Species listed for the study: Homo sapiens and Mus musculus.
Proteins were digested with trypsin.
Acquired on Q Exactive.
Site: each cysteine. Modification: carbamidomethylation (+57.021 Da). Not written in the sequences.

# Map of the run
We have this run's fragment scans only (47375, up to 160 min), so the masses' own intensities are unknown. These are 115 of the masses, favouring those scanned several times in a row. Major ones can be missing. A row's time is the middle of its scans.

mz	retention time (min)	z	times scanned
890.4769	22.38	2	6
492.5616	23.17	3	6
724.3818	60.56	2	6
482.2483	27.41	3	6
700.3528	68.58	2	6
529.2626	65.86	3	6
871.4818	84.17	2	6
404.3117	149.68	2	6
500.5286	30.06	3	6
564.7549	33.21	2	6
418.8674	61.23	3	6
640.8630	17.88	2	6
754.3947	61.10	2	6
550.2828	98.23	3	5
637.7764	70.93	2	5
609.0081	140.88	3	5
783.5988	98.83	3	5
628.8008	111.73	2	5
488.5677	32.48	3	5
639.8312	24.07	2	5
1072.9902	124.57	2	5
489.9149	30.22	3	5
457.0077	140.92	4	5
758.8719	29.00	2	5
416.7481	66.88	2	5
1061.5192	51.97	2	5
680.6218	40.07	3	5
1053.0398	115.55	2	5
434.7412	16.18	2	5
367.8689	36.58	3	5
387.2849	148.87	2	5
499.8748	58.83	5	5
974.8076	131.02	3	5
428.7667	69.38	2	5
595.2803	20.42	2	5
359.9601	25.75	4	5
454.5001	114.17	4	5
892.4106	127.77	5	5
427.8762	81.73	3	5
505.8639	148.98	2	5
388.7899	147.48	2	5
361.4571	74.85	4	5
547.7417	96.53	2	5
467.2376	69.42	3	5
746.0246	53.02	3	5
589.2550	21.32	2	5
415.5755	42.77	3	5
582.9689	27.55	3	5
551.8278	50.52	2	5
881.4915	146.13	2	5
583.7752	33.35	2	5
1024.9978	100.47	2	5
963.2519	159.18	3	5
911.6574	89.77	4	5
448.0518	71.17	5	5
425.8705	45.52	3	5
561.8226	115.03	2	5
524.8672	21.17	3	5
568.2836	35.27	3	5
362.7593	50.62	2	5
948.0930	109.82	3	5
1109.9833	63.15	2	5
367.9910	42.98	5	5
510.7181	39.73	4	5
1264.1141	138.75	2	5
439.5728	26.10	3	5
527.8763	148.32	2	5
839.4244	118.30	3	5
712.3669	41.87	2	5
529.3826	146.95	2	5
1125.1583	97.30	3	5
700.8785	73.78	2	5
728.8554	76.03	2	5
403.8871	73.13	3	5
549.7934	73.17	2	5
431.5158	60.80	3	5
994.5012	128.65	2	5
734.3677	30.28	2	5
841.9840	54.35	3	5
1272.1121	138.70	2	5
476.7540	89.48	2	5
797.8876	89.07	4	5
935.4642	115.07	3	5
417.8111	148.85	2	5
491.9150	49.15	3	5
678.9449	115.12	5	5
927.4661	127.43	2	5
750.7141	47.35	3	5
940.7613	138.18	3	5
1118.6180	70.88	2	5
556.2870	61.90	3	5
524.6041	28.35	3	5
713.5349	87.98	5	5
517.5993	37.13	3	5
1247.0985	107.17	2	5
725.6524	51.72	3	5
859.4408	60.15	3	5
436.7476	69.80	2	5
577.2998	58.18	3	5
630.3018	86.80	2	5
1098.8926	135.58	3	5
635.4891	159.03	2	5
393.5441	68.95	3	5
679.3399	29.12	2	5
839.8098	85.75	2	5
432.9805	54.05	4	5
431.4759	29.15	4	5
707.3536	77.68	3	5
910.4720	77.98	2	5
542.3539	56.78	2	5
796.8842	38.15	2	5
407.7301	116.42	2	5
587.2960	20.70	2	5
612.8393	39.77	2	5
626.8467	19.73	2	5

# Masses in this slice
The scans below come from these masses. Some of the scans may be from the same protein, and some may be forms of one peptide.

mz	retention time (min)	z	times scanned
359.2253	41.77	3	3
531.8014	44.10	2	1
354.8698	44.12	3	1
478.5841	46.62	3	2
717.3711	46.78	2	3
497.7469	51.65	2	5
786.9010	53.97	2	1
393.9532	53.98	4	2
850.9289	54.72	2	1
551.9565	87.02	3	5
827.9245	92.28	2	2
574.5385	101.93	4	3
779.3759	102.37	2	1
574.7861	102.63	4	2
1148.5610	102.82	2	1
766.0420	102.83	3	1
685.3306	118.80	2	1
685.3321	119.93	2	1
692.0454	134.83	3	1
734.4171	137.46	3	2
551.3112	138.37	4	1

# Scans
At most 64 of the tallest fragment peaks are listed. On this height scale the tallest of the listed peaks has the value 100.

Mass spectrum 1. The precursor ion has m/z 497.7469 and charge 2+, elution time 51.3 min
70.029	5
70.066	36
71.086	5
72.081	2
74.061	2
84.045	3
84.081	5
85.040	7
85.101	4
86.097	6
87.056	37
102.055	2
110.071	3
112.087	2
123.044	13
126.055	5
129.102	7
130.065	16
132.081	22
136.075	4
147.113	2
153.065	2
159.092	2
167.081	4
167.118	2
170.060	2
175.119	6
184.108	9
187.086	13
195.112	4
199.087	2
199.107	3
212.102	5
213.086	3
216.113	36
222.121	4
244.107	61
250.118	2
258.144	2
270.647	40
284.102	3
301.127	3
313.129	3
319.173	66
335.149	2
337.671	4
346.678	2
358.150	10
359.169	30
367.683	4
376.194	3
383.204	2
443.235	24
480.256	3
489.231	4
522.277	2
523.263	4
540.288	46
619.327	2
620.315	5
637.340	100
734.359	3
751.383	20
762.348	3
Labelled peaks: y1 175.119 | y4 443.235 | y4^2 222.121 | y5 540.288 | y5^2 270.647 | y6 637.340 | y6^2 319.173 | y7 751.383 | y7^2 376.194 | b2 244.107 | b3 358.150 | y5-NH3 523.263 | y6-NH3 620.315 | y7-NH3 734.359 | y7-NH3^2 367.683 | a2 216.113 | p-NH3^2 489.231 | internal-PP-CO 167.118 | internal-NP-CO 184.108 | internal-PP 195.112 | internal-NP 212.102 | internal-WN 301.127 | immonium P 70.066 | immonium N 87.056 | immonium R-NH3 112.087 | immonium W 159.092
Candidates, best first:
  GWNPPPGNR (99%)
From: Clustered mitochondria protein homolog (Cluh, Q5SW19, Mus musculus)

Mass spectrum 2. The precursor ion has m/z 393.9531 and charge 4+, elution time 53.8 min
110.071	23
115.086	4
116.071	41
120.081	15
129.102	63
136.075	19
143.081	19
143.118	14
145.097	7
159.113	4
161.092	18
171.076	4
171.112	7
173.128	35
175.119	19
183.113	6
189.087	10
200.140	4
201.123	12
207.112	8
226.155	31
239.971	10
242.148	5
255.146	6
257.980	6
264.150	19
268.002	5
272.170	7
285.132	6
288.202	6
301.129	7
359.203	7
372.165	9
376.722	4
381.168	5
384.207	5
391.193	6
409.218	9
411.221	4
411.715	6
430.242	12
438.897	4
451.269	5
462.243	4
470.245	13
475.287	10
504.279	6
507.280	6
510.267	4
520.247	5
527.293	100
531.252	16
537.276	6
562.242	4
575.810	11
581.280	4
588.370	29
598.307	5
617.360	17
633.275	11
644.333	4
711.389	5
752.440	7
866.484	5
Labelled peaks: y1 175.119 | y2 272.170 | y3 359.203 | y4 430.242 | y5 527.293 | y5^2 264.150 | y7 752.440 | y7^2 376.722 | y8 866.484 | y9^2 507.280 | y10^2 575.810 | y10^3 384.207 | y12^3 462.243 | b2 189.087 | y2-NH3 255.146 | y4-NH3^2 207.112 | y5-NH3 510.267 | b2-H2O 171.076 | a2 161.092 | internal-AYH 372.165 | internal-YHFN 562.242 | immonium H 110.071 | immonium F 120.081 | immonium Y 136.075
Candidates, best first:
  STAYHFNPKPASPR (99%)
From: Clustered mitochondria protein homolog (Cluh, Q5SW19, Mus musculus)

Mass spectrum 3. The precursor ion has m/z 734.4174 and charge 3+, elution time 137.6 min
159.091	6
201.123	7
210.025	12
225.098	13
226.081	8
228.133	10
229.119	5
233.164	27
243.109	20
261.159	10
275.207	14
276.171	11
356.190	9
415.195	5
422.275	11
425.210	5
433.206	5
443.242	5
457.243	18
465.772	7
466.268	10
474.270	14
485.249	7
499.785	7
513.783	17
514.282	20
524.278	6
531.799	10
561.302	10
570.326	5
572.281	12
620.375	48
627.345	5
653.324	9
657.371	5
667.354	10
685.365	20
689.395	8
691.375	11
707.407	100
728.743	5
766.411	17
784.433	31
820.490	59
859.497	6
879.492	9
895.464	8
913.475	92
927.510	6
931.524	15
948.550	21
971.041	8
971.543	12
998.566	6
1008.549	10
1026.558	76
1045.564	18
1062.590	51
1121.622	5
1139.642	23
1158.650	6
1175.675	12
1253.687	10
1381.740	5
Labelled peaks: y2 275.207 | y3 422.275 | y5 620.375 | y6 707.407 | y7 820.490 | y8 948.550 | y9 1062.590 | y9^2 531.799 | y10 1175.675 | y17^2 971.041 | b2 261.159 | b4 485.249 | b5 572.281 | b6 685.365 | b7 784.433 | b8 913.475 | b8^2 457.243 | b9 1026.558 | b9^2 513.783 | b10 1139.642 | b10^2 570.326 | b11 1253.687 | b11^2 627.345 | b12 1381.740 | b12^2 691.375 | y6-H2O 689.395 | y8-NH3 931.524 | y8-H2O^2 465.772 | y8-NH3^2 466.268 | y9-NH3 1045.564 | y10-NH3 1158.650 | b6-H2O 667.354 | b8-H2O 895.464 | b9-H2O 1008.549 | b10-H2O 1121.622 | a2 233.164 | a6 657.371 | a9 998.566 | p-NH3^3 728.743 | internal-LS 201.123 | internal-SH 225.098 | internal-LN 228.133 | internal-VE 229.119 | internal-NQ 243.109 | internal-FK 276.171 | internal-LNQ 356.190 | internal-LSHS 425.210 | internal-SPTF 433.206 | internal-PTFK 474.270 | b9^2 iso1 514.282 | y17^2 iso1 971.543
Candidates, best first:
  FLSHSLVELLNQISPTFKK (99%)
From: Clustered mitochondria protein homolog (Cluh, Q5SW19, Mus musculus)

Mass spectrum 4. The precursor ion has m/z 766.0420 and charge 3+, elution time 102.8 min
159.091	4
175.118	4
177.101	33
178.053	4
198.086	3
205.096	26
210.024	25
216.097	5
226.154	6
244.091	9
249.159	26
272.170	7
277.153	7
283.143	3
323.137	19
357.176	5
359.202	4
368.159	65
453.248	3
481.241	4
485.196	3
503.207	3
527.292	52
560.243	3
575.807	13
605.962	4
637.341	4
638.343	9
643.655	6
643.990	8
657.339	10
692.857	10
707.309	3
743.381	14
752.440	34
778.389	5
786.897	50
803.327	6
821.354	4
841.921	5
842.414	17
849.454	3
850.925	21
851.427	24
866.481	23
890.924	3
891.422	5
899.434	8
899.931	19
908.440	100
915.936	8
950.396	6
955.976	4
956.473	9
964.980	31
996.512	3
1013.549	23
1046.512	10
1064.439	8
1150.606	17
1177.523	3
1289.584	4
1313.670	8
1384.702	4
Relative to scan 2, this peptide measures about 723.32 Da heavier. Recurring here: scan 2's y1, y2, y3, y5, y7, y8 and y10^2.
Labelled peaks: y1 175.118 | y2 272.170 | y3 359.202 | y5 527.292 | y7 752.440 | y8 866.481 | y9 1013.549 | y10 1150.606 | y10^2 575.807 | y11 1313.670 | y11^2 657.339 | y12 1384.702 | y12^2 692.857 | y13^2 743.381 | y14^2 786.897 | y15^2 850.925 | y16^2 908.440 | y17^2 964.980 | y17^3 643.655 | y18^2 1046.512 | b2 205.096 | b3 368.159 | b4 481.241 | y8-NH3 849.454 | y14-NH3^2 778.389 | y15-H2O^2 841.921 | y15-NH3^2 842.414 | y16-H2O^2 899.434 | y16-NH3^2 899.931 | y17-H2O^2 955.976 | y17-NH3^2 956.473 | a2 177.101 | a4 453.248 | internal-QS-H2O 198.086 | internal-QS 216.097 | internal-PK 226.154 | internal-N[Deamidated]Q 244.091 | internal-YL-CO 249.159 | internal-YL 277.153 | internal-LN[Deamidated]Q 357.176 | y17^3 iso1 643.990 | y15^2 iso1 851.427
Candidates, best first:
  GFYLN[Deamidated]QSTAYHFNPKPASPR (85%)
  GFYLNQ[Deamidated]STAYHFNPKPASPR (15%)
From: Clustered mitochondria protein homolog (Cluh, Q5SW19, Mus musculus)

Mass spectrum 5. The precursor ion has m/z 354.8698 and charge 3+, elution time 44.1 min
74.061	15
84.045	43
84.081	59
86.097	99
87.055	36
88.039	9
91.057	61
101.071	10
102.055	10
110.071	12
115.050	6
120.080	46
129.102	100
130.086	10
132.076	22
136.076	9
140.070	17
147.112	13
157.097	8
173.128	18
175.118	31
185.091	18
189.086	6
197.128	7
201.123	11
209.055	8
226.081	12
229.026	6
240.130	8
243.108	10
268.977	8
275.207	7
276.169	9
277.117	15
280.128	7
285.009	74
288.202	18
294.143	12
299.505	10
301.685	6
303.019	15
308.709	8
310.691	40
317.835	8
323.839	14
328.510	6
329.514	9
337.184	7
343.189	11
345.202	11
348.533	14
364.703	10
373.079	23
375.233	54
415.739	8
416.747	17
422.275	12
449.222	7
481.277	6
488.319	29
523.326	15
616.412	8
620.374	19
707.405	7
Against scan 3, the neutral mass is about 1138.64 Da lighter. The peaks in common include scan 3's y2, y3, y5 and y6.
Labelled peaks: y1 147.112 | y1^2 74.061 | y2 275.207 | y3 422.275 | y4 523.326 | y5 620.374 | y5^2 310.691 | y6 707.405 | b2 243.108 | y1-H2O 129.102 | y1-NH3 130.086 | y5-H2O^2 301.685 | y6-H2O^2 345.202 | b2-NH3 226.081 | a1 87.055 | immonium Q-NH3 84.045 | immonium K-NH3 84.081 | immonium L/I 86.097 | immonium Q 101.071 | immonium F 120.080
Candidates, best first:
  NQISPTFKK (99%)
From: Clustered mitochondria protein homolog (Cluh, Q5SW19, Mus musculus)

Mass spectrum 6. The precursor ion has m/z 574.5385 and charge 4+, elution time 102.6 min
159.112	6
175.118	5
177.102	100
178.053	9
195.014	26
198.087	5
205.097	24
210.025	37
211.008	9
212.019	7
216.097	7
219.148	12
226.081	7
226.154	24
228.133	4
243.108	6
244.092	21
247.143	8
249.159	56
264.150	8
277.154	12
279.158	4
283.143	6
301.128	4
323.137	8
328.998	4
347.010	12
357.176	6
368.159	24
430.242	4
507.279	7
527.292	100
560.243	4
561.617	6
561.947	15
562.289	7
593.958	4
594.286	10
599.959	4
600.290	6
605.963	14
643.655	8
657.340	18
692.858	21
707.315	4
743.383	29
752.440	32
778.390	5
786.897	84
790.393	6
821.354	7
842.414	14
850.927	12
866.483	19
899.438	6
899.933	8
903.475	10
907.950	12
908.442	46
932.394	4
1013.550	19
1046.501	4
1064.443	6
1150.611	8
Against scan 4, this peptide measures about 0.98 Da lighter. Recurring here: scan 4's y8, y9, y10, y11^2, y12^2, y13^2, y14^2 and y15^2. Moved by the same mass, divided by the ion's charge: that scan's y16^2 to 907.950.
Labelled peaks: y1 175.118 | y4 430.242 | y5 527.292 | y5^2 264.150 | y7 752.440 | y8 866.483 | y9 1013.550 | y9^2 507.279 | y10 1150.611 | y11^2 657.340 | y12^2 692.858 | y13^2 743.383 | y14^2 786.897 | y15^2 850.927 | y16^2 907.950 | b2 205.097 | b3 368.159 | y14-NH3^2 778.390 | y15-NH3^2 842.414 | y16-NH3^2 899.438 | a2 177.102 | internal-QS-H2O 198.087 | internal-QS 216.097 | internal-PK 226.154 | internal-LN 228.133 | internal-NQ 243.108 | internal-YL-CO 249.159 | internal-YL 277.154 | internal-YH 301.128 | y16-NH3^2 iso1 899.933
Candidates, best first:
  GFYLNQSTAYHFNPKPASPR (99%)
From: Clustered mitochondria protein homolog (Cluh, Q5SW19, Mus musculus)

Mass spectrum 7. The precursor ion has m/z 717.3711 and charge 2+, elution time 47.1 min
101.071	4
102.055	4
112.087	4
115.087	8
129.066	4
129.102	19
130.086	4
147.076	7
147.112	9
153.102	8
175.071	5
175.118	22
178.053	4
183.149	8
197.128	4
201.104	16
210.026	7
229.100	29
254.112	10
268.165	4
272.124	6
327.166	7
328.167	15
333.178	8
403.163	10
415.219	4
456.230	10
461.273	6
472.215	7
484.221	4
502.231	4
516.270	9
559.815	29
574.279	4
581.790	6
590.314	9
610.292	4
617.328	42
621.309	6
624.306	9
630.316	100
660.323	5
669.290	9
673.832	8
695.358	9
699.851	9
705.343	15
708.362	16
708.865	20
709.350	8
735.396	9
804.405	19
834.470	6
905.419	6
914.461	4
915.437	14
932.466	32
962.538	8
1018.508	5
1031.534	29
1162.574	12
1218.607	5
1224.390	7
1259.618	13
Labelled peaks: y1 175.118 | y7 735.396 | y8 834.470 | y10^2 559.815 | y11^2 617.328 | b4 472.215 | b12 1259.618 | b12^2 630.316 | b12-H2O^2 621.309 | p-H2O^2 708.362 | immonium Q 101.071 | immonium E 102.055 | immonium R-NH3 112.087 | p-H2O^2 iso1 708.865
Candidates, best first:
  AEDRQVSITASTR (99%)
From: Clustered mitochondria protein homolog (Cluh, Q5SW19, Mus musculus)

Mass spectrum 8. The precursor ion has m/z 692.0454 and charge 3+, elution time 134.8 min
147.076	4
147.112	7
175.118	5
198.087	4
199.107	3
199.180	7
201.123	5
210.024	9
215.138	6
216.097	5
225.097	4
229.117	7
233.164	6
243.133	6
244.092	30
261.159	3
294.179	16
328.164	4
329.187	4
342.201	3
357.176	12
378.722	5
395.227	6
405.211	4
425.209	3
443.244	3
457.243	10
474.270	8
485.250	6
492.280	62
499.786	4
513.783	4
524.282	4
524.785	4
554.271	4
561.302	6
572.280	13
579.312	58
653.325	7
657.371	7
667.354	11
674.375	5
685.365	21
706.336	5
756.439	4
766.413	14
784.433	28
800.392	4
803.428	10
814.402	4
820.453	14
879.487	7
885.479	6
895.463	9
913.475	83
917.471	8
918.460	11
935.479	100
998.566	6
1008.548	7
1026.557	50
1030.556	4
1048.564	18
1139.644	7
Against scan 3, this peptide measures about 127.12 Da lighter. The peaks in common include that scan's b5, b6, b7, b8, b8^2, b9, b9^2 and b10. Shifted by that mass: scan 3's y9 to 935.479 (y8 here), y10 to 1048.564 (y9 here).
Labelled peaks: y1 147.112 | y2 294.179 | y3 395.227 | y4 492.280 | y5 579.312 | y7 820.453 | y8 935.479 | y9 1048.564 | y9^2 524.785 | b2 261.159 | b4 485.250 | b5 572.280 | b6 685.365 | b7 784.433 | b8 913.475 | b8^2 457.243 | b9 1026.557 | b9^2 513.783 | b10 1139.644 | y4-H2O 474.270 | y5-H2O 561.302 | y7-NH3 803.428 | y8-H2O 917.471 | y8-NH3 918.460 | y9-H2O 1030.556 | b5-H2O 554.271 | b6-H2O 667.354 | b8-H2O 895.463 | b9-H2O 1008.548 | a2 233.164 | a6 657.371 | a7 756.439 | a8 885.479 | a9 998.566 | internal-PT 199.107 | internal-LS 201.123 | internal-EL-CO 215.138 | internal-N[Deamidated]Q-CO 216.097 | internal-SH 225.097 | internal-VE 229.117 | internal-EL 243.133 | internal-N[Deamidated]Q 244.092 | internal-LVE 342.201 | internal-LN[Deamidated]Q 357.176
Candidates, best first:
  FLSHSLVELLN[Deamidated]QISPTFK (98%)
From: Clustered mitochondria protein homolog (Cluh, Q5SW19, Mus musculus)

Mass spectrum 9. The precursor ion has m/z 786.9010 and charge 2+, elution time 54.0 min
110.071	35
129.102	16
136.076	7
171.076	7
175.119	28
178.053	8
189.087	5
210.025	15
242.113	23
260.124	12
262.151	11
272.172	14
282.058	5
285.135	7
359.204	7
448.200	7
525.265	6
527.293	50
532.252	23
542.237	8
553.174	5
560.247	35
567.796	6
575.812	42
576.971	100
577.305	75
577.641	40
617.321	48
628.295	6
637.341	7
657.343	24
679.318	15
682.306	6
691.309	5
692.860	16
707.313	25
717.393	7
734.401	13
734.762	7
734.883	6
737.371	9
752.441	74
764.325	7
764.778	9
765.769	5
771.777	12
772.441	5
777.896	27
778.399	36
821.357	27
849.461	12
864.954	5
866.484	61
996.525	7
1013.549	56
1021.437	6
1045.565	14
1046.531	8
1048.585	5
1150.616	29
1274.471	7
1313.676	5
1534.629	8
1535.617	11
The same neutral mass as scan 2, in a different charge state and at about the same time. Shared peaks include scan 2's b2, y1, y2, y3, y5, y7, y8 and y10^2.
Labelled peaks: y1 175.119 | y2 272.172 | y3 359.204 | y5 527.293 | y7 752.441 | y8 866.484 | y9 1013.549 | y10 1150.616 | y10^2 575.812 | y11 1313.676 | y11^2 657.343 | y12^2 692.860 | b2 189.087 | b3 260.124 | b5 560.247 | b6 707.313 | b7 821.357 | y8-NH3 849.461 | y9-NH3 996.525 | b2-H2O 171.076 | b3-H2O 242.113 | b5-H2O 542.237 | a5 532.252 | a6 679.318 | p-H2O^2 777.896 | internal-HF 285.135 | internal-YHF 448.200 | immonium H 110.071 | immonium Y 136.076 | p-H2O^2 iso1 778.399
Candidates, best first:
  STAYHFNPKPASPR (99%)
From: Clustered mitochondria protein homolog (Cluh, Q5SW19, Mus musculus)

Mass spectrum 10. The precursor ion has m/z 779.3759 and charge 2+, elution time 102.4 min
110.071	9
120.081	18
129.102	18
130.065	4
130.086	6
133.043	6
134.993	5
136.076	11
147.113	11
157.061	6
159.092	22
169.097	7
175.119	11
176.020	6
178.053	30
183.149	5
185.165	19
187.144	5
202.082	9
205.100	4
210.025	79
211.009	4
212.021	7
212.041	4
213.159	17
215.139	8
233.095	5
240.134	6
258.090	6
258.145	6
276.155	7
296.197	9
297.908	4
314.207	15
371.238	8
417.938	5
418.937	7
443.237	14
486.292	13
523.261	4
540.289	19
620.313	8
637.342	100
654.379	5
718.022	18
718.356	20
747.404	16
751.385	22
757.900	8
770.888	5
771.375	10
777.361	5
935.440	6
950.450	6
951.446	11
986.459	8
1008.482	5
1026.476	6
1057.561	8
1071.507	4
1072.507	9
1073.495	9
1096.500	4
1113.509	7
Against scan 1, the neutral mass is about 563.26 Da heavier. The peaks in common include that scan's y1, y4, y5, y6 and y7.
Labelled peaks: y1 175.119 | y4 443.237 | y5 540.289 | y6 637.342 | y7 751.385 | y9 1026.476 | y10 1113.509 | b2 213.159 | b3 314.207 | y5-NH3 523.261 | y6-NH3 620.313 | b3-H2O 296.197 | a2 185.165 | immonium W 159.092
Candidates, best first:
  VLTMSGW[Dioxidation]NPPPGNR (90%)
From: Clustered mitochondria protein homolog (Cluh, Q5SW19, Mus musculus)

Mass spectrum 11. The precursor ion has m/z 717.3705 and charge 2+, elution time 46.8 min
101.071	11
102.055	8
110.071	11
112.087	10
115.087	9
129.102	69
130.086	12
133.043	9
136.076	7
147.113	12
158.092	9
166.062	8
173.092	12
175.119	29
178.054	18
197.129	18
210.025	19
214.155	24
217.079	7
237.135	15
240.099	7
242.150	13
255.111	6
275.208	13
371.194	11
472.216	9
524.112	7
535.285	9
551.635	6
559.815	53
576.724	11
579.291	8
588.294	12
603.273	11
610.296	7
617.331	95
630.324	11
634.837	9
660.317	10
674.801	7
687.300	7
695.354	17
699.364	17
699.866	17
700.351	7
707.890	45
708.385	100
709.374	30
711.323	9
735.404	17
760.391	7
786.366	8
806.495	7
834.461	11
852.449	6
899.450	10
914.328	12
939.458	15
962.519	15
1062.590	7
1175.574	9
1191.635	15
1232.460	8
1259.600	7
Same precursor as scan 7 and at about the same time. Recurring here: scan 7's b4, b12, b12^2, y1, y7, y8, y10^2 and y11^2.
Labelled peaks: y1 175.119 | y5 535.285 | y7 735.404 | y8 834.461 | y9 962.519 | y10^2 559.815 | y11^2 617.331 | b4 472.216 | b7 786.366 | b8 899.450 | b12 1259.600 | b12^2 630.324 | y1-NH3 158.092 | a2 173.092 | immonium Q 101.071 | immonium E 102.055 | immonium R-NH3 112.087
Candidates, best first:
  AEDRQVSITASTR (99%)
From: Clustered mitochondria protein homolog (Cluh, Q5SW19, Mus musculus)

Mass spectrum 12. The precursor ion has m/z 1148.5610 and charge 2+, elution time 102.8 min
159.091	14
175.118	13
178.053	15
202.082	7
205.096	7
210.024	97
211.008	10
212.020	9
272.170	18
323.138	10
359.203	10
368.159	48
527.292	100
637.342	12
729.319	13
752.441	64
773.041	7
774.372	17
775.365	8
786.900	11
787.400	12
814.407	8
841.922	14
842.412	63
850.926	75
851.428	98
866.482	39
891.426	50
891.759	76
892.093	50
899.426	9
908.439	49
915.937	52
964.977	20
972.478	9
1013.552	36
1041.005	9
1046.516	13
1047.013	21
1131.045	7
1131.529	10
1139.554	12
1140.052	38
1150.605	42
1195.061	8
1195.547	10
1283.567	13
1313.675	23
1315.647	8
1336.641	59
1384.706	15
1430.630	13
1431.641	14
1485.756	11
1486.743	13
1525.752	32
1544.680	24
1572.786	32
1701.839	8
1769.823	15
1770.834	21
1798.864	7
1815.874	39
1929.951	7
Same neutral mass as scan 4, at another charge and at about the same time. Recurring here: scan 4's y10, y11, y12, y14^2, y15^2, y16^2, y17^2 and y18^2.
Labelled peaks: y1 175.118 | y2 272.170 | y3 359.203 | y5 527.292 | y7 752.441 | y8 866.482 | y9 1013.552 | y10 1150.605 | y11 1313.675 | y12 1384.706 | y13 1485.756 | y14 1572.786 | y14^2 786.900 | y15^2 850.926 | y16 1815.874 | y16^2 908.439 | y17^2 964.977 | y18^2 1046.516 | b2 205.096 | b3 368.159 | b11 1283.567 | b12 1430.630 | b13 1544.680 | b15 1769.823 | y15-H2O^2 841.922 | y15-NH3^2 842.412 | y16-H2O^2 899.426 | p-H2O^2 1139.554 | p-NH3^2 1140.052 | y14^2 iso1 787.400 | y15^2 iso1 851.428 | y18^2 iso1 1047.013 | b12 iso1 1431.641 | b15 iso1 1770.834
Candidates, best first:
  GFYLN[Deamidated]QSTAYHFNPKPASPR (80%)
  GFYLNQ[Deamidated]STAYHFNPKPASPR (20%)
From: Clustered mitochondria protein homolog (Cluh, Q5SW19, Mus musculus)

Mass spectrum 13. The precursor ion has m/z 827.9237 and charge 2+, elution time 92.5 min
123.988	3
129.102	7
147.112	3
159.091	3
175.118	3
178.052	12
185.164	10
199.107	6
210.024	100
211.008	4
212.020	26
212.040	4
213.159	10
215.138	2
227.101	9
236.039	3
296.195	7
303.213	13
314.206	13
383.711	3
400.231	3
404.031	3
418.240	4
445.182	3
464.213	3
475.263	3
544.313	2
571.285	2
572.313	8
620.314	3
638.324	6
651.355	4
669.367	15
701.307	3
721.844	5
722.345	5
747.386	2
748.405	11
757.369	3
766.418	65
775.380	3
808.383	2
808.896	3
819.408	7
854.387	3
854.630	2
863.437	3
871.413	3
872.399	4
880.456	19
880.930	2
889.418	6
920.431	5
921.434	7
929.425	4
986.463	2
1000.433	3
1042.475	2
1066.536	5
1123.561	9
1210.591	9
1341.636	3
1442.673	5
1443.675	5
Relative to scan 10, the neutral mass is about 97.10 Da heavier. The peaks in common include scan 10's b2 and b3. Shifted by that mass: that scan's y9 to 1123.561 (y10 here), y10 to 1210.591 (y11 here).
Labelled peaks: y1 147.112 | y2 303.213 | y3 418.240 | y4 475.263 | y5 572.313 | y6 669.367 | y7 766.418 | y7^2 383.711 | y8 880.456 | y9 1066.536 | y10 1123.561 | y11 1210.591 | y12 1341.636 | y13 1442.673 | y13^2 721.844 | b2 213.159 | b3 314.206 | b7 775.380 | b8 889.418 | b9 986.463 | y1-H2O 129.102 | y3-H2O 400.231 | y8-NH3 863.437 | b3-H2O 296.195 | b6-H2O 571.285 | b7-H2O 757.369 | b8-H2O 871.413 | b8-NH3 872.399 | a2 185.164 | a7 747.386 | p-NH3^2 819.408 | internal-LT 215.138 | internal-SGWN 445.182 | internal-PPPGN[Deamidated] 464.213 | internal-PPPGN[Deamidated]R 620.314 | immonium W 159.091 | y13^2 iso1 722.345 | y13 iso1 1443.675
Candidates, best first:
  VLTMSGWNPPPGN[Deamidated]RK (95%)
From: Clustered mitochondria protein homolog (Cluh, Q5SW19, Mus musculus)

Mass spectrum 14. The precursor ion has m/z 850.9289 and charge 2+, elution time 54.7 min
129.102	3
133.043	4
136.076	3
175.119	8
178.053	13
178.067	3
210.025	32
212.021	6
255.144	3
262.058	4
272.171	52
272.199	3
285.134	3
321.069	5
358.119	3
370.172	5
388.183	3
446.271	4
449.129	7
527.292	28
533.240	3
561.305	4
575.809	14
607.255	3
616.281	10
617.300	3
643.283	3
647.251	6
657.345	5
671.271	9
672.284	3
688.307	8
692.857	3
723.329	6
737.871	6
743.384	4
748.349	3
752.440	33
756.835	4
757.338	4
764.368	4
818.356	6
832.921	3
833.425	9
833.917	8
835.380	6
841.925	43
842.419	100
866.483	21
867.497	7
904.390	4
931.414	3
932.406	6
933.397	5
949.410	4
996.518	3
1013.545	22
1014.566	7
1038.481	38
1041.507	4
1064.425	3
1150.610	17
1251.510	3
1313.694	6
Against scan 9, this peptide measures about 128.06 Da heavier. The peaks in common include scan 9's y7, y8, y9, y10, y10^2, y11, y11^2 and y12^2. Moved by the same mass: scan 9's b3 to 388.183 (b4 here), b5 to 688.307 (b6 here), b6 to 835.380 (b7 here), b7 to 949.410 (b8 here).
Labelled peaks: y1 175.119 | y2 272.171 | y5 527.292 | y7 752.440 | y8 866.483 | y9 1013.545 | y10 1150.610 | y10^2 575.809 | y11 1313.694 | y11^2 657.345 | y12^2 692.857 | y13^2 743.384 | b4 388.183 | b6 688.307 | b7 835.380 | b8 949.410 | y2-NH3 255.144 | y9-NH3 996.518 | b4-H2O 370.172 | b5-H2O 533.240 | b6-NH3 671.271 | b7-NH3 818.356 | b8-H2O 931.414 | p-H2O^2 841.925 | p-NH3^2 842.419 | internal-HF 285.134 | immonium Y 136.076
Candidates, best first:
  QSTAYHFNPKPASPR (99%)
From: Clustered mitochondria protein homolog (Cluh, Q5SW19, Mus musculus)

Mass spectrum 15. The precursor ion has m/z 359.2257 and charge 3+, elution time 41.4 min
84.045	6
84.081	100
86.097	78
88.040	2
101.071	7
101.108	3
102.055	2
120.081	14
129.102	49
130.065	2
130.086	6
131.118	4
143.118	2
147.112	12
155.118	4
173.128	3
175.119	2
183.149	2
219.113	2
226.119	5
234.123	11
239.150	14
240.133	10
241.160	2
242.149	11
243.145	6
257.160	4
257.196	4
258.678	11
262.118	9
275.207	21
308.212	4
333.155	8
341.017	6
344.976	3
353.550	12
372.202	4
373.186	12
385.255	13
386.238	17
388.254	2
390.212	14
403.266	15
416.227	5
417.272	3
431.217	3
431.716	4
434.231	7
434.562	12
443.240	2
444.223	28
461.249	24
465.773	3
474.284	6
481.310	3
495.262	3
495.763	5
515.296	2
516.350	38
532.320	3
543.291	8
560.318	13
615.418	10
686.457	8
Labelled peaks: y1 147.112 | y2 275.207 | y3 403.266 | y4 516.350 | y4^2 258.678 | y5 615.418 | y5^2 308.212 | y6 686.457 | y8^2 474.284 | b2 243.145 | b3 390.212 | b4 461.249 | b5 560.318 | y1-H2O 129.102 | y1-NH3 130.086 | y2-H2O 257.196 | y3-H2O 385.255 | y3-NH3 386.238 | y8-NH3^2 465.773 | b2-NH3 226.119 | b3-H2O 372.202 | b3-NH3 373.186 | b4-H2O 443.240 | b4-NH3 444.223 | b5-NH3 543.291 | a1 101.108 | a5 532.320 | p-NH3^3 353.550 | internal-FA 219.113 | internal-NF-CO 234.123 | internal-LQ 242.149 | internal-QK 257.160 | internal-NF 262.118 | internal-NFA 333.155 | immonium Q-NH3 84.045 | immonium K-NH3 84.081 | immonium L/I 86.097 | immonium Q 101.071 | immonium F 120.081
Candidates, best first:
  KNFAVLQKK (99%)
From: Clustered mitochondria protein homolog (Cluh, Q5SW19, Mus musculus)

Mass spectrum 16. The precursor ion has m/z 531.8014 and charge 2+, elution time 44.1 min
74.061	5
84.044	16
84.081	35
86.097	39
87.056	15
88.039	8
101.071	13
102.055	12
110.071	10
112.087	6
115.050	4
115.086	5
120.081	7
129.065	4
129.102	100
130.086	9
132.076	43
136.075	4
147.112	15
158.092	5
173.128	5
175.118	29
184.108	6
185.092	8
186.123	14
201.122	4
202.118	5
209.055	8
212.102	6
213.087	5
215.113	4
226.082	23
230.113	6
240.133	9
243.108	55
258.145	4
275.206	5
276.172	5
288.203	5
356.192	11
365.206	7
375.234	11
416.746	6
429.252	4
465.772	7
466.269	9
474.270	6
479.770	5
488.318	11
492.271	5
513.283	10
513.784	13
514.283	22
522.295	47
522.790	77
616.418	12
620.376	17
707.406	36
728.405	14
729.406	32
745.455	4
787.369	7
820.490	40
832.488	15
Same neutral mass as scan 5, in a different charge state and at about the same time. Shared peaks include scan 5's b2, y1, y2, y5 and y6.
Labelled peaks: y1 147.112 | y2 275.206 | y5 620.376 | y6 707.406 | y7 820.490 | b2 243.108 | b3 356.192 | y1-H2O 129.102 | y1-NH3 130.086 | y8-H2O^2 465.772 | y8-NH3^2 466.269 | b2-NH3 226.082 | a1 87.056 | a2 215.113 | p-H2O^2 522.790 | internal-PTFK 474.270 | immonium T 74.061 | immonium Q-NH3 84.044 | immonium K-NH3 84.081 | immonium L/I 86.097 | immonium Q 101.071 | immonium F 120.081
Candidates, best first:
  NQISPTFKK (99%)
From: Clustered mitochondria protein homolog (Cluh, Q5SW19, Mus musculus)

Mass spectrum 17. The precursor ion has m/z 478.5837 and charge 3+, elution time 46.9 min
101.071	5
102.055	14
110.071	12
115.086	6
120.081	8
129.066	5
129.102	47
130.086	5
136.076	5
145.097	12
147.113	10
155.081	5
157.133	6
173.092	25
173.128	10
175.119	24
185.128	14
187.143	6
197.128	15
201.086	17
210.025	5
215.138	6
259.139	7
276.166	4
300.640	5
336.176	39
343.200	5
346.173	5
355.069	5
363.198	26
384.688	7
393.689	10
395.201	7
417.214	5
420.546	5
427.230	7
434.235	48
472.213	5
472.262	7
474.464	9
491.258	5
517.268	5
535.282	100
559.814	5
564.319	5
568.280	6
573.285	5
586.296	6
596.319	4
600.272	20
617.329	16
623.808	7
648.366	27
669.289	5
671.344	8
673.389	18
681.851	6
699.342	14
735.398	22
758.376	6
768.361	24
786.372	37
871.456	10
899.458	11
Same neutral mass as scan 7, at another charge and at about the same time. Shared peaks include scan 7's b4, y1, y7, y10^2 and y11^2.
Labelled peaks: y1 175.119 | y2 276.166 | y3 363.198 | y4 434.235 | y5 535.282 | y6 648.366 | y7 735.398 | y10^2 559.814 | y11^2 617.329 | y12^2 681.851 | b2 201.086 | b4 472.213 | b5 600.272 | b5^2 300.640 | b6 699.342 | b7 786.372 | b7^2 393.689 | b8 899.458 | y2-NH3 259.139 | y3-NH3 346.173 | y5-H2O 517.268 | b7-H2O 768.361 | b7-H2O^2 384.688 | a2 173.092 | a6 671.344 | a7 758.376 | a8 871.456 | internal-IT-CO 187.143 | internal-IT-H2O 197.128 | internal-IT 215.138 | immonium Q 101.071 | immonium E 102.055
Candidates, best first:
  AEDRQVSITASTR (99%)
From: Clustered mitochondria protein homolog (Cluh, Q5SW19, Mus musculus)

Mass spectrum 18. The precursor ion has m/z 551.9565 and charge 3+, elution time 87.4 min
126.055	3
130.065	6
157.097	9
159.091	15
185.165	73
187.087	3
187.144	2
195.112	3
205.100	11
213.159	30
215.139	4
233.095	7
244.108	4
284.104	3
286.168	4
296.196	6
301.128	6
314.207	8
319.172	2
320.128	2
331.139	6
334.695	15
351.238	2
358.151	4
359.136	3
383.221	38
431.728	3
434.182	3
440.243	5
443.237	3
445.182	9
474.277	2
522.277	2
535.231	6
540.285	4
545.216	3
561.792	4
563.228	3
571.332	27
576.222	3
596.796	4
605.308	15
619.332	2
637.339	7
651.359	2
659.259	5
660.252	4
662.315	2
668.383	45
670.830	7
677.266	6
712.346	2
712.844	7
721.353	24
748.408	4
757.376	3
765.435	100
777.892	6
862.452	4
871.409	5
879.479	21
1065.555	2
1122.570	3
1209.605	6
Relative to scan 13, this peptide measures about 0.99 Da lighter. Shared peaks include scan 13's b2 and b3. Moved by the same mass, divided by the ion's charge: scan 13's y4 to 474.277, y5 to 571.332, y6 to 668.383, y7 to 765.435, y7^2 to 383.221.
Labelled peaks: y4 474.277 | y5 571.332 | y5^2 286.168 | y6 668.383 | y6^2 334.695 | y7 765.435 | y7^2 383.221 | y8 879.479 | y8^2 440.243 | y9 1065.555 | y10 1122.570 | y10^2 561.792 | y11 1209.605 | y11^2 605.308 | y12^2 670.830 | y13^2 721.353 | y14^2 777.892 | b2 213.159 | b3 314.207 | y6-NH3 651.359 | y7-NH3 748.408 | y8-NH3 862.452 | y8-NH3^2 431.728 | y11-NH3^2 596.796 | y12-NH3^2 662.315 | y13-H2O^2 712.346 | y13-NH3^2 712.844 | b3-H2O 296.196 | b8-H2O 871.409 | a2 185.165 | internal-LT-CO 187.144 | internal-PP 195.112 | internal-TM-CO 205.100 | internal-LT 215.139 | internal-TM 233.095 | internal-GW 244.108 | internal-WN 301.128 | internal-TMS 320.128 | internal-SGW 331.139 | internal-GWN 358.151 | internal-SGWN 445.182 | internal-PPGNR 522.277 | internal-PPPGNR 619.332 | immonium W 159.091
Candidates, best first:
  VLTMSGWNPPPGNRK (99%)
From: Clustered mitochondria protein homolog (Cluh, Q5SW19, Mus musculus)

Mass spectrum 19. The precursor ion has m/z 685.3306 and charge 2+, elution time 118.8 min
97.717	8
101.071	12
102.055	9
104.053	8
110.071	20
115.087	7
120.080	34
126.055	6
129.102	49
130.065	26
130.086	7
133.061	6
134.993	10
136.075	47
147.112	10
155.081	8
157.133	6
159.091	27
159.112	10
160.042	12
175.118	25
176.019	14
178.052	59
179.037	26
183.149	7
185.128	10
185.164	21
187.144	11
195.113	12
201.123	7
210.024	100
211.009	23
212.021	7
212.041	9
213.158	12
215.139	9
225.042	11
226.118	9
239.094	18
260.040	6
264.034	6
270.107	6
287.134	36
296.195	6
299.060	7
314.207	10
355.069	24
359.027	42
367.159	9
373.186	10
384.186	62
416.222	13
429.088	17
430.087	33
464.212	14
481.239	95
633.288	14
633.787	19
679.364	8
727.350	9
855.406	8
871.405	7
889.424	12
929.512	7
Relative to scan 18, this peptide measures about 284.20 Da lighter. Recurring here: that scan's b2 and b3. Moved by the same mass: scan 18's y5 to 287.134 (y3 here), y6 to 384.186 (y4 here), y7 to 481.239 (y5 here).
Labelled peaks: y1 133.061 | y3 287.134 | y4 384.186 | y5 481.239 | b2 213.158 | b3 314.207 | b8 889.424 | y3-NH3 270.107 | y4-NH3 367.159 | y5-NH3 464.212 | b3-H2O 296.195 | b8-H2O 871.405 | a2 185.164 | immonium M 104.053 | immonium W 159.091
Candidates, best first:
  VLTMSGWNPPPGN (99%)
From: Clustered mitochondria protein homolog (Cluh, Q5SW19, Mus musculus)

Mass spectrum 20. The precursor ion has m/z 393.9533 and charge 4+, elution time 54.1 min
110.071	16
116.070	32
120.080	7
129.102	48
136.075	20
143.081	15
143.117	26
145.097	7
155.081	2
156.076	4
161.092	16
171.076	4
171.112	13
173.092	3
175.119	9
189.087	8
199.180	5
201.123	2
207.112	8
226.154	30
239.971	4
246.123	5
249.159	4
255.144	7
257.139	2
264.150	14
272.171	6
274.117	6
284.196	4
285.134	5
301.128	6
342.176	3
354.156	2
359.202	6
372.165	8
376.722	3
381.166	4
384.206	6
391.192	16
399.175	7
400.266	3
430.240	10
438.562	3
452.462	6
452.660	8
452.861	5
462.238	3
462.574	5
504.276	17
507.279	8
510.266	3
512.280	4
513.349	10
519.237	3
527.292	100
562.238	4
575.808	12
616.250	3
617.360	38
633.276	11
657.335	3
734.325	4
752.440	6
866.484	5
Same precursor as scan 2 and at about the same time. Recurring here: scan 2's y5^2, y7, y7^2, y8, y9^2, y10^2, y10^3 and y12^3.
Labelled peaks: y1 175.119 | y2 272.171 | y3 359.202 | y4 430.240 | y5 527.292 | y5^2 264.150 | y7 752.440 | y7^2 376.722 | y8 866.484 | y9^2 507.279 | y10^2 575.808 | y10^3 384.206 | y11^2 657.335 | y11^3 438.562 | y12^3 462.238 | b2 189.087 | b6^2 354.156 | y2-NH3 255.144 | y3-NH3 342.176 | y4-NH3^2 207.112 | y5-NH3 510.266 | b2-H2O 171.076 | a2 161.092 | internal-TA-CO 145.097 | internal-TA-H2O 155.081 | internal-TA 173.092 | internal-PK 226.154 | internal-HF-CO 257.139 | internal-HF 285.134 | internal-YH 301.128 | internal-AYH 372.165 | internal-HFN 399.175 | internal-AYHF 519.237 | internal-YHFN 562.238 | immonium H 110.071 | immonium F 120.080 | immonium Y 136.075
Candidates, best first:
  STAYHFNPKPASPR (99%)
From: Clustered mitochondria protein homolog (Cluh, Q5SW19, Mus musculus)

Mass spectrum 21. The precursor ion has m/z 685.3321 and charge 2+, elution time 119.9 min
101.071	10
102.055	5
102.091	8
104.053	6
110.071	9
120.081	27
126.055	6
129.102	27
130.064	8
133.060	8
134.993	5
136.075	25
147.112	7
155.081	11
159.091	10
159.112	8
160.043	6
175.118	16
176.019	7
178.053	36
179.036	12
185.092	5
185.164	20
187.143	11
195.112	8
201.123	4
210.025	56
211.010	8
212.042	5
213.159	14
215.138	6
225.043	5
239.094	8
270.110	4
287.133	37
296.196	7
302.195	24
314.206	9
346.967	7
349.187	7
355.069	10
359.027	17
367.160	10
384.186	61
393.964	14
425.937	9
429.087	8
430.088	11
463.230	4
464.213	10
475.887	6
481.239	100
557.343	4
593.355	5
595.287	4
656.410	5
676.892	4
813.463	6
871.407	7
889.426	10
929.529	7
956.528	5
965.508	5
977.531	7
The same precursor as scan 19. Shared peaks include that scan's b2, b3, b8, y1, y3, y4 and y5.
Labelled peaks: y1 133.060 | y3 287.133 | y4 384.186 | y5 481.239 | y6 595.287 | b2 213.159 | b3 314.206 | b8 889.426 | y3-NH3 270.110 | y4-NH3 367.160 | y5-NH3 464.213 | b3-H2O 296.196 | b8-H2O 871.407 | a2 185.164 | internal-PPPG 349.187 | immonium M 104.053 | immonium W 159.091
Candidates, best first:
  VLTMSGWNPPPGN (99%)
From: Clustered mitochondria protein homolog (Cluh, Q5SW19, Mus musculus)

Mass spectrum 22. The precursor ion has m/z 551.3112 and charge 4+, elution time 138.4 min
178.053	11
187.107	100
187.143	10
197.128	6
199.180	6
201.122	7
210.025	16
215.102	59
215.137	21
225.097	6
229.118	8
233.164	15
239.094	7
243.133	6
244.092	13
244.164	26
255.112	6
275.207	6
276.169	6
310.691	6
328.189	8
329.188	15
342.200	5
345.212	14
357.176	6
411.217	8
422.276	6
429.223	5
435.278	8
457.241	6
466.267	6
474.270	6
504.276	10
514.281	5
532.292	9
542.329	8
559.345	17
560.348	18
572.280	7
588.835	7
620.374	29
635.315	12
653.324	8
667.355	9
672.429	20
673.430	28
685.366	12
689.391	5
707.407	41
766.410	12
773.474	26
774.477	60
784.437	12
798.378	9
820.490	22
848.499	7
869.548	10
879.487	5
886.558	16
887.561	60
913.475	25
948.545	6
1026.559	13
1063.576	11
Against scan 3, this peptide measures about 0.99 Da heavier. The peaks in common include scan 3's b8^2, b9, y2, y3, y5, y6, y7 and y8. Shifted by that mass, divided by the ion's charge: scan 3's y9 to 1063.576, y9^2 to 532.292.
Labelled peaks: y2 275.207 | y3 422.276 | y5 620.374 | y5^2 310.691 | y6 707.407 | y7 820.490 | y8 948.545 | y9 1063.576 | y9^2 532.292 | y10^2 588.835 | b5 572.280 | b6 685.366 | b7 784.437 | b8 913.475 | b8^2 457.241 | b9 1026.559 | y6-H2O 689.391 | y8-NH3^2 466.267 | b6-H2O 667.355 | a2 233.164 | internal-LVE 342.200 | internal-LN[Deamidated]Q 357.176 | internal-PTFK 474.270
Candidates, best first:
  FLSHSLVELLN[Deamidated]QISPTFKK (95%)
From: Clustered mitochondria protein homolog (Cluh, Q5SW19, Mus musculus)

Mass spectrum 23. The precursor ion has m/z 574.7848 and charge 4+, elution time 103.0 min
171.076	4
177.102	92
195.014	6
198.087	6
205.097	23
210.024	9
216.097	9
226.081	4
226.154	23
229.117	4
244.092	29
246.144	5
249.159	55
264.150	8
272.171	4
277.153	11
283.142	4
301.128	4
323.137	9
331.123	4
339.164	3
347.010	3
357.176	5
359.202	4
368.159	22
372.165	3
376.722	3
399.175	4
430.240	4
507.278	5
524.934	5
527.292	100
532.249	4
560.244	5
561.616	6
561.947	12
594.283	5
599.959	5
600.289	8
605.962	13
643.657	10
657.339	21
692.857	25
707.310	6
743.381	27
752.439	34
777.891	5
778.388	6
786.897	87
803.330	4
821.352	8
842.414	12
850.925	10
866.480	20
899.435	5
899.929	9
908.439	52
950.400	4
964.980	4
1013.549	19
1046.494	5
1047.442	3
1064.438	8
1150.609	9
The same neutral mass as scan 4, in a different charge state and at about the same time. Shared peaks include that scan's y11^2, y12^2, y13^2, y14^2, y15^2, y16^2, y17^2 and y17^3.
Labelled peaks: y2 272.171 | y3 359.202 | y4 430.240 | y5 527.292 | y5^2 264.150 | y7 752.439 | y7^2 376.722 | y8 866.480 | y9 1013.549 | y9^2 507.278 | y10 1150.609 | y11^2 657.339 | y12^2 692.857 | y13^2 743.381 | y14^2 786.897 | y14^3 524.934 | y15^2 850.925 | y16^2 908.439 | y16^3 605.962 | y17^2 964.980 | y17^3 643.657 | b2 205.097 | b3 368.159 | y14-H2O^2 777.891 | y14-NH3^2 778.388 | y15-NH3^2 842.414 | y16-H2O^2 899.435 | y16-NH3^2 899.929 | a2 177.102 | internal-QS-H2O 198.087 | internal-QS 216.097 | internal-PK 226.154 | internal-LN[Deamidated] 229.117 | internal-N[Deamidated]Q 244.092 | internal-YL-CO 249.159 | internal-YL 277.153 | internal-YH 301.128 | internal-N[Deamidated]QS 331.123 | internal-LN[Deamidated]Q 357.176 | internal-AYH 372.165 | internal-HFN 399.175
Candidates, best first:
  GFYLN[Deamidated]QSTAYHFNPKPASPR (95%)
From: Clustered mitochondria protein homolog (Cluh, Q5SW19, Mus musculus)

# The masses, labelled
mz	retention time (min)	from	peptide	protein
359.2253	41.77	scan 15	KNFAVLQKK	Cluh
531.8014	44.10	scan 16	NQISPTFKK	Cluh
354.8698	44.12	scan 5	NQISPTFKK	Cluh
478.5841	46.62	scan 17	AEDRQVSITASTR	Cluh
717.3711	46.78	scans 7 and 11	AEDRQVSITASTR	Cluh
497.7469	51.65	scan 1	GWNPPPGNR	Cluh
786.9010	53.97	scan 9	STAYHFNPKPASPR	Cluh
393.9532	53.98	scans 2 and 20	STAYHFNPKPASPR	Cluh
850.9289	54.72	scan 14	QSTAYHFNPKPASPR	Cluh
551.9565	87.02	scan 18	VLTMSGWNPPPGNRK	Cluh
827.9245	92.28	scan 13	VLTMSGWNPPPGN[Deamidated]RK	Cluh
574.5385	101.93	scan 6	GFYLNQSTAYHFNPKPASPR	Cluh
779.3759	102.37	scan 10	VLTMSGW[Dioxidation]NPPPGNR	Cluh
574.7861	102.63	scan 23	GFYLN[Deamidated]QSTAYHFNPKPASPR	Cluh
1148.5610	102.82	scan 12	GFYLN[Deamidated]QSTAYHFNPKPASPR (site uncertain)	Cluh
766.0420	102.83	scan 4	GFYLN[Deamidated]QSTAYHFNPKPASPR (site uncertain)	Cluh
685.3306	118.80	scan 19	VLTMSGWNPPPGN	Cluh
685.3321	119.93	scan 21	VLTMSGWNPPPGN	Cluh
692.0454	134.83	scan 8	FLSHSLVELLN[Deamidated]QISPTFK	Cluh
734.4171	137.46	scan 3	FLSHSLVELLNQISPTFKK	Cluh
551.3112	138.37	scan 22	FLSHSLVELLN[Deamidated]QISPTFKK	Cluh

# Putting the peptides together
- Scans 1, 2, 3, 4, 5, 6, 7, 8, 9, 10, 11, 12, 13, 14, 15, 16, 17, 18, 19, 20, 21, 22 and 23: 12 peptides of Clustered mitochondria protein homolog (Cluh, Q5SW19, Mus musculus). These scans cover residues 217-231 and 244-303 of its 1315 residues.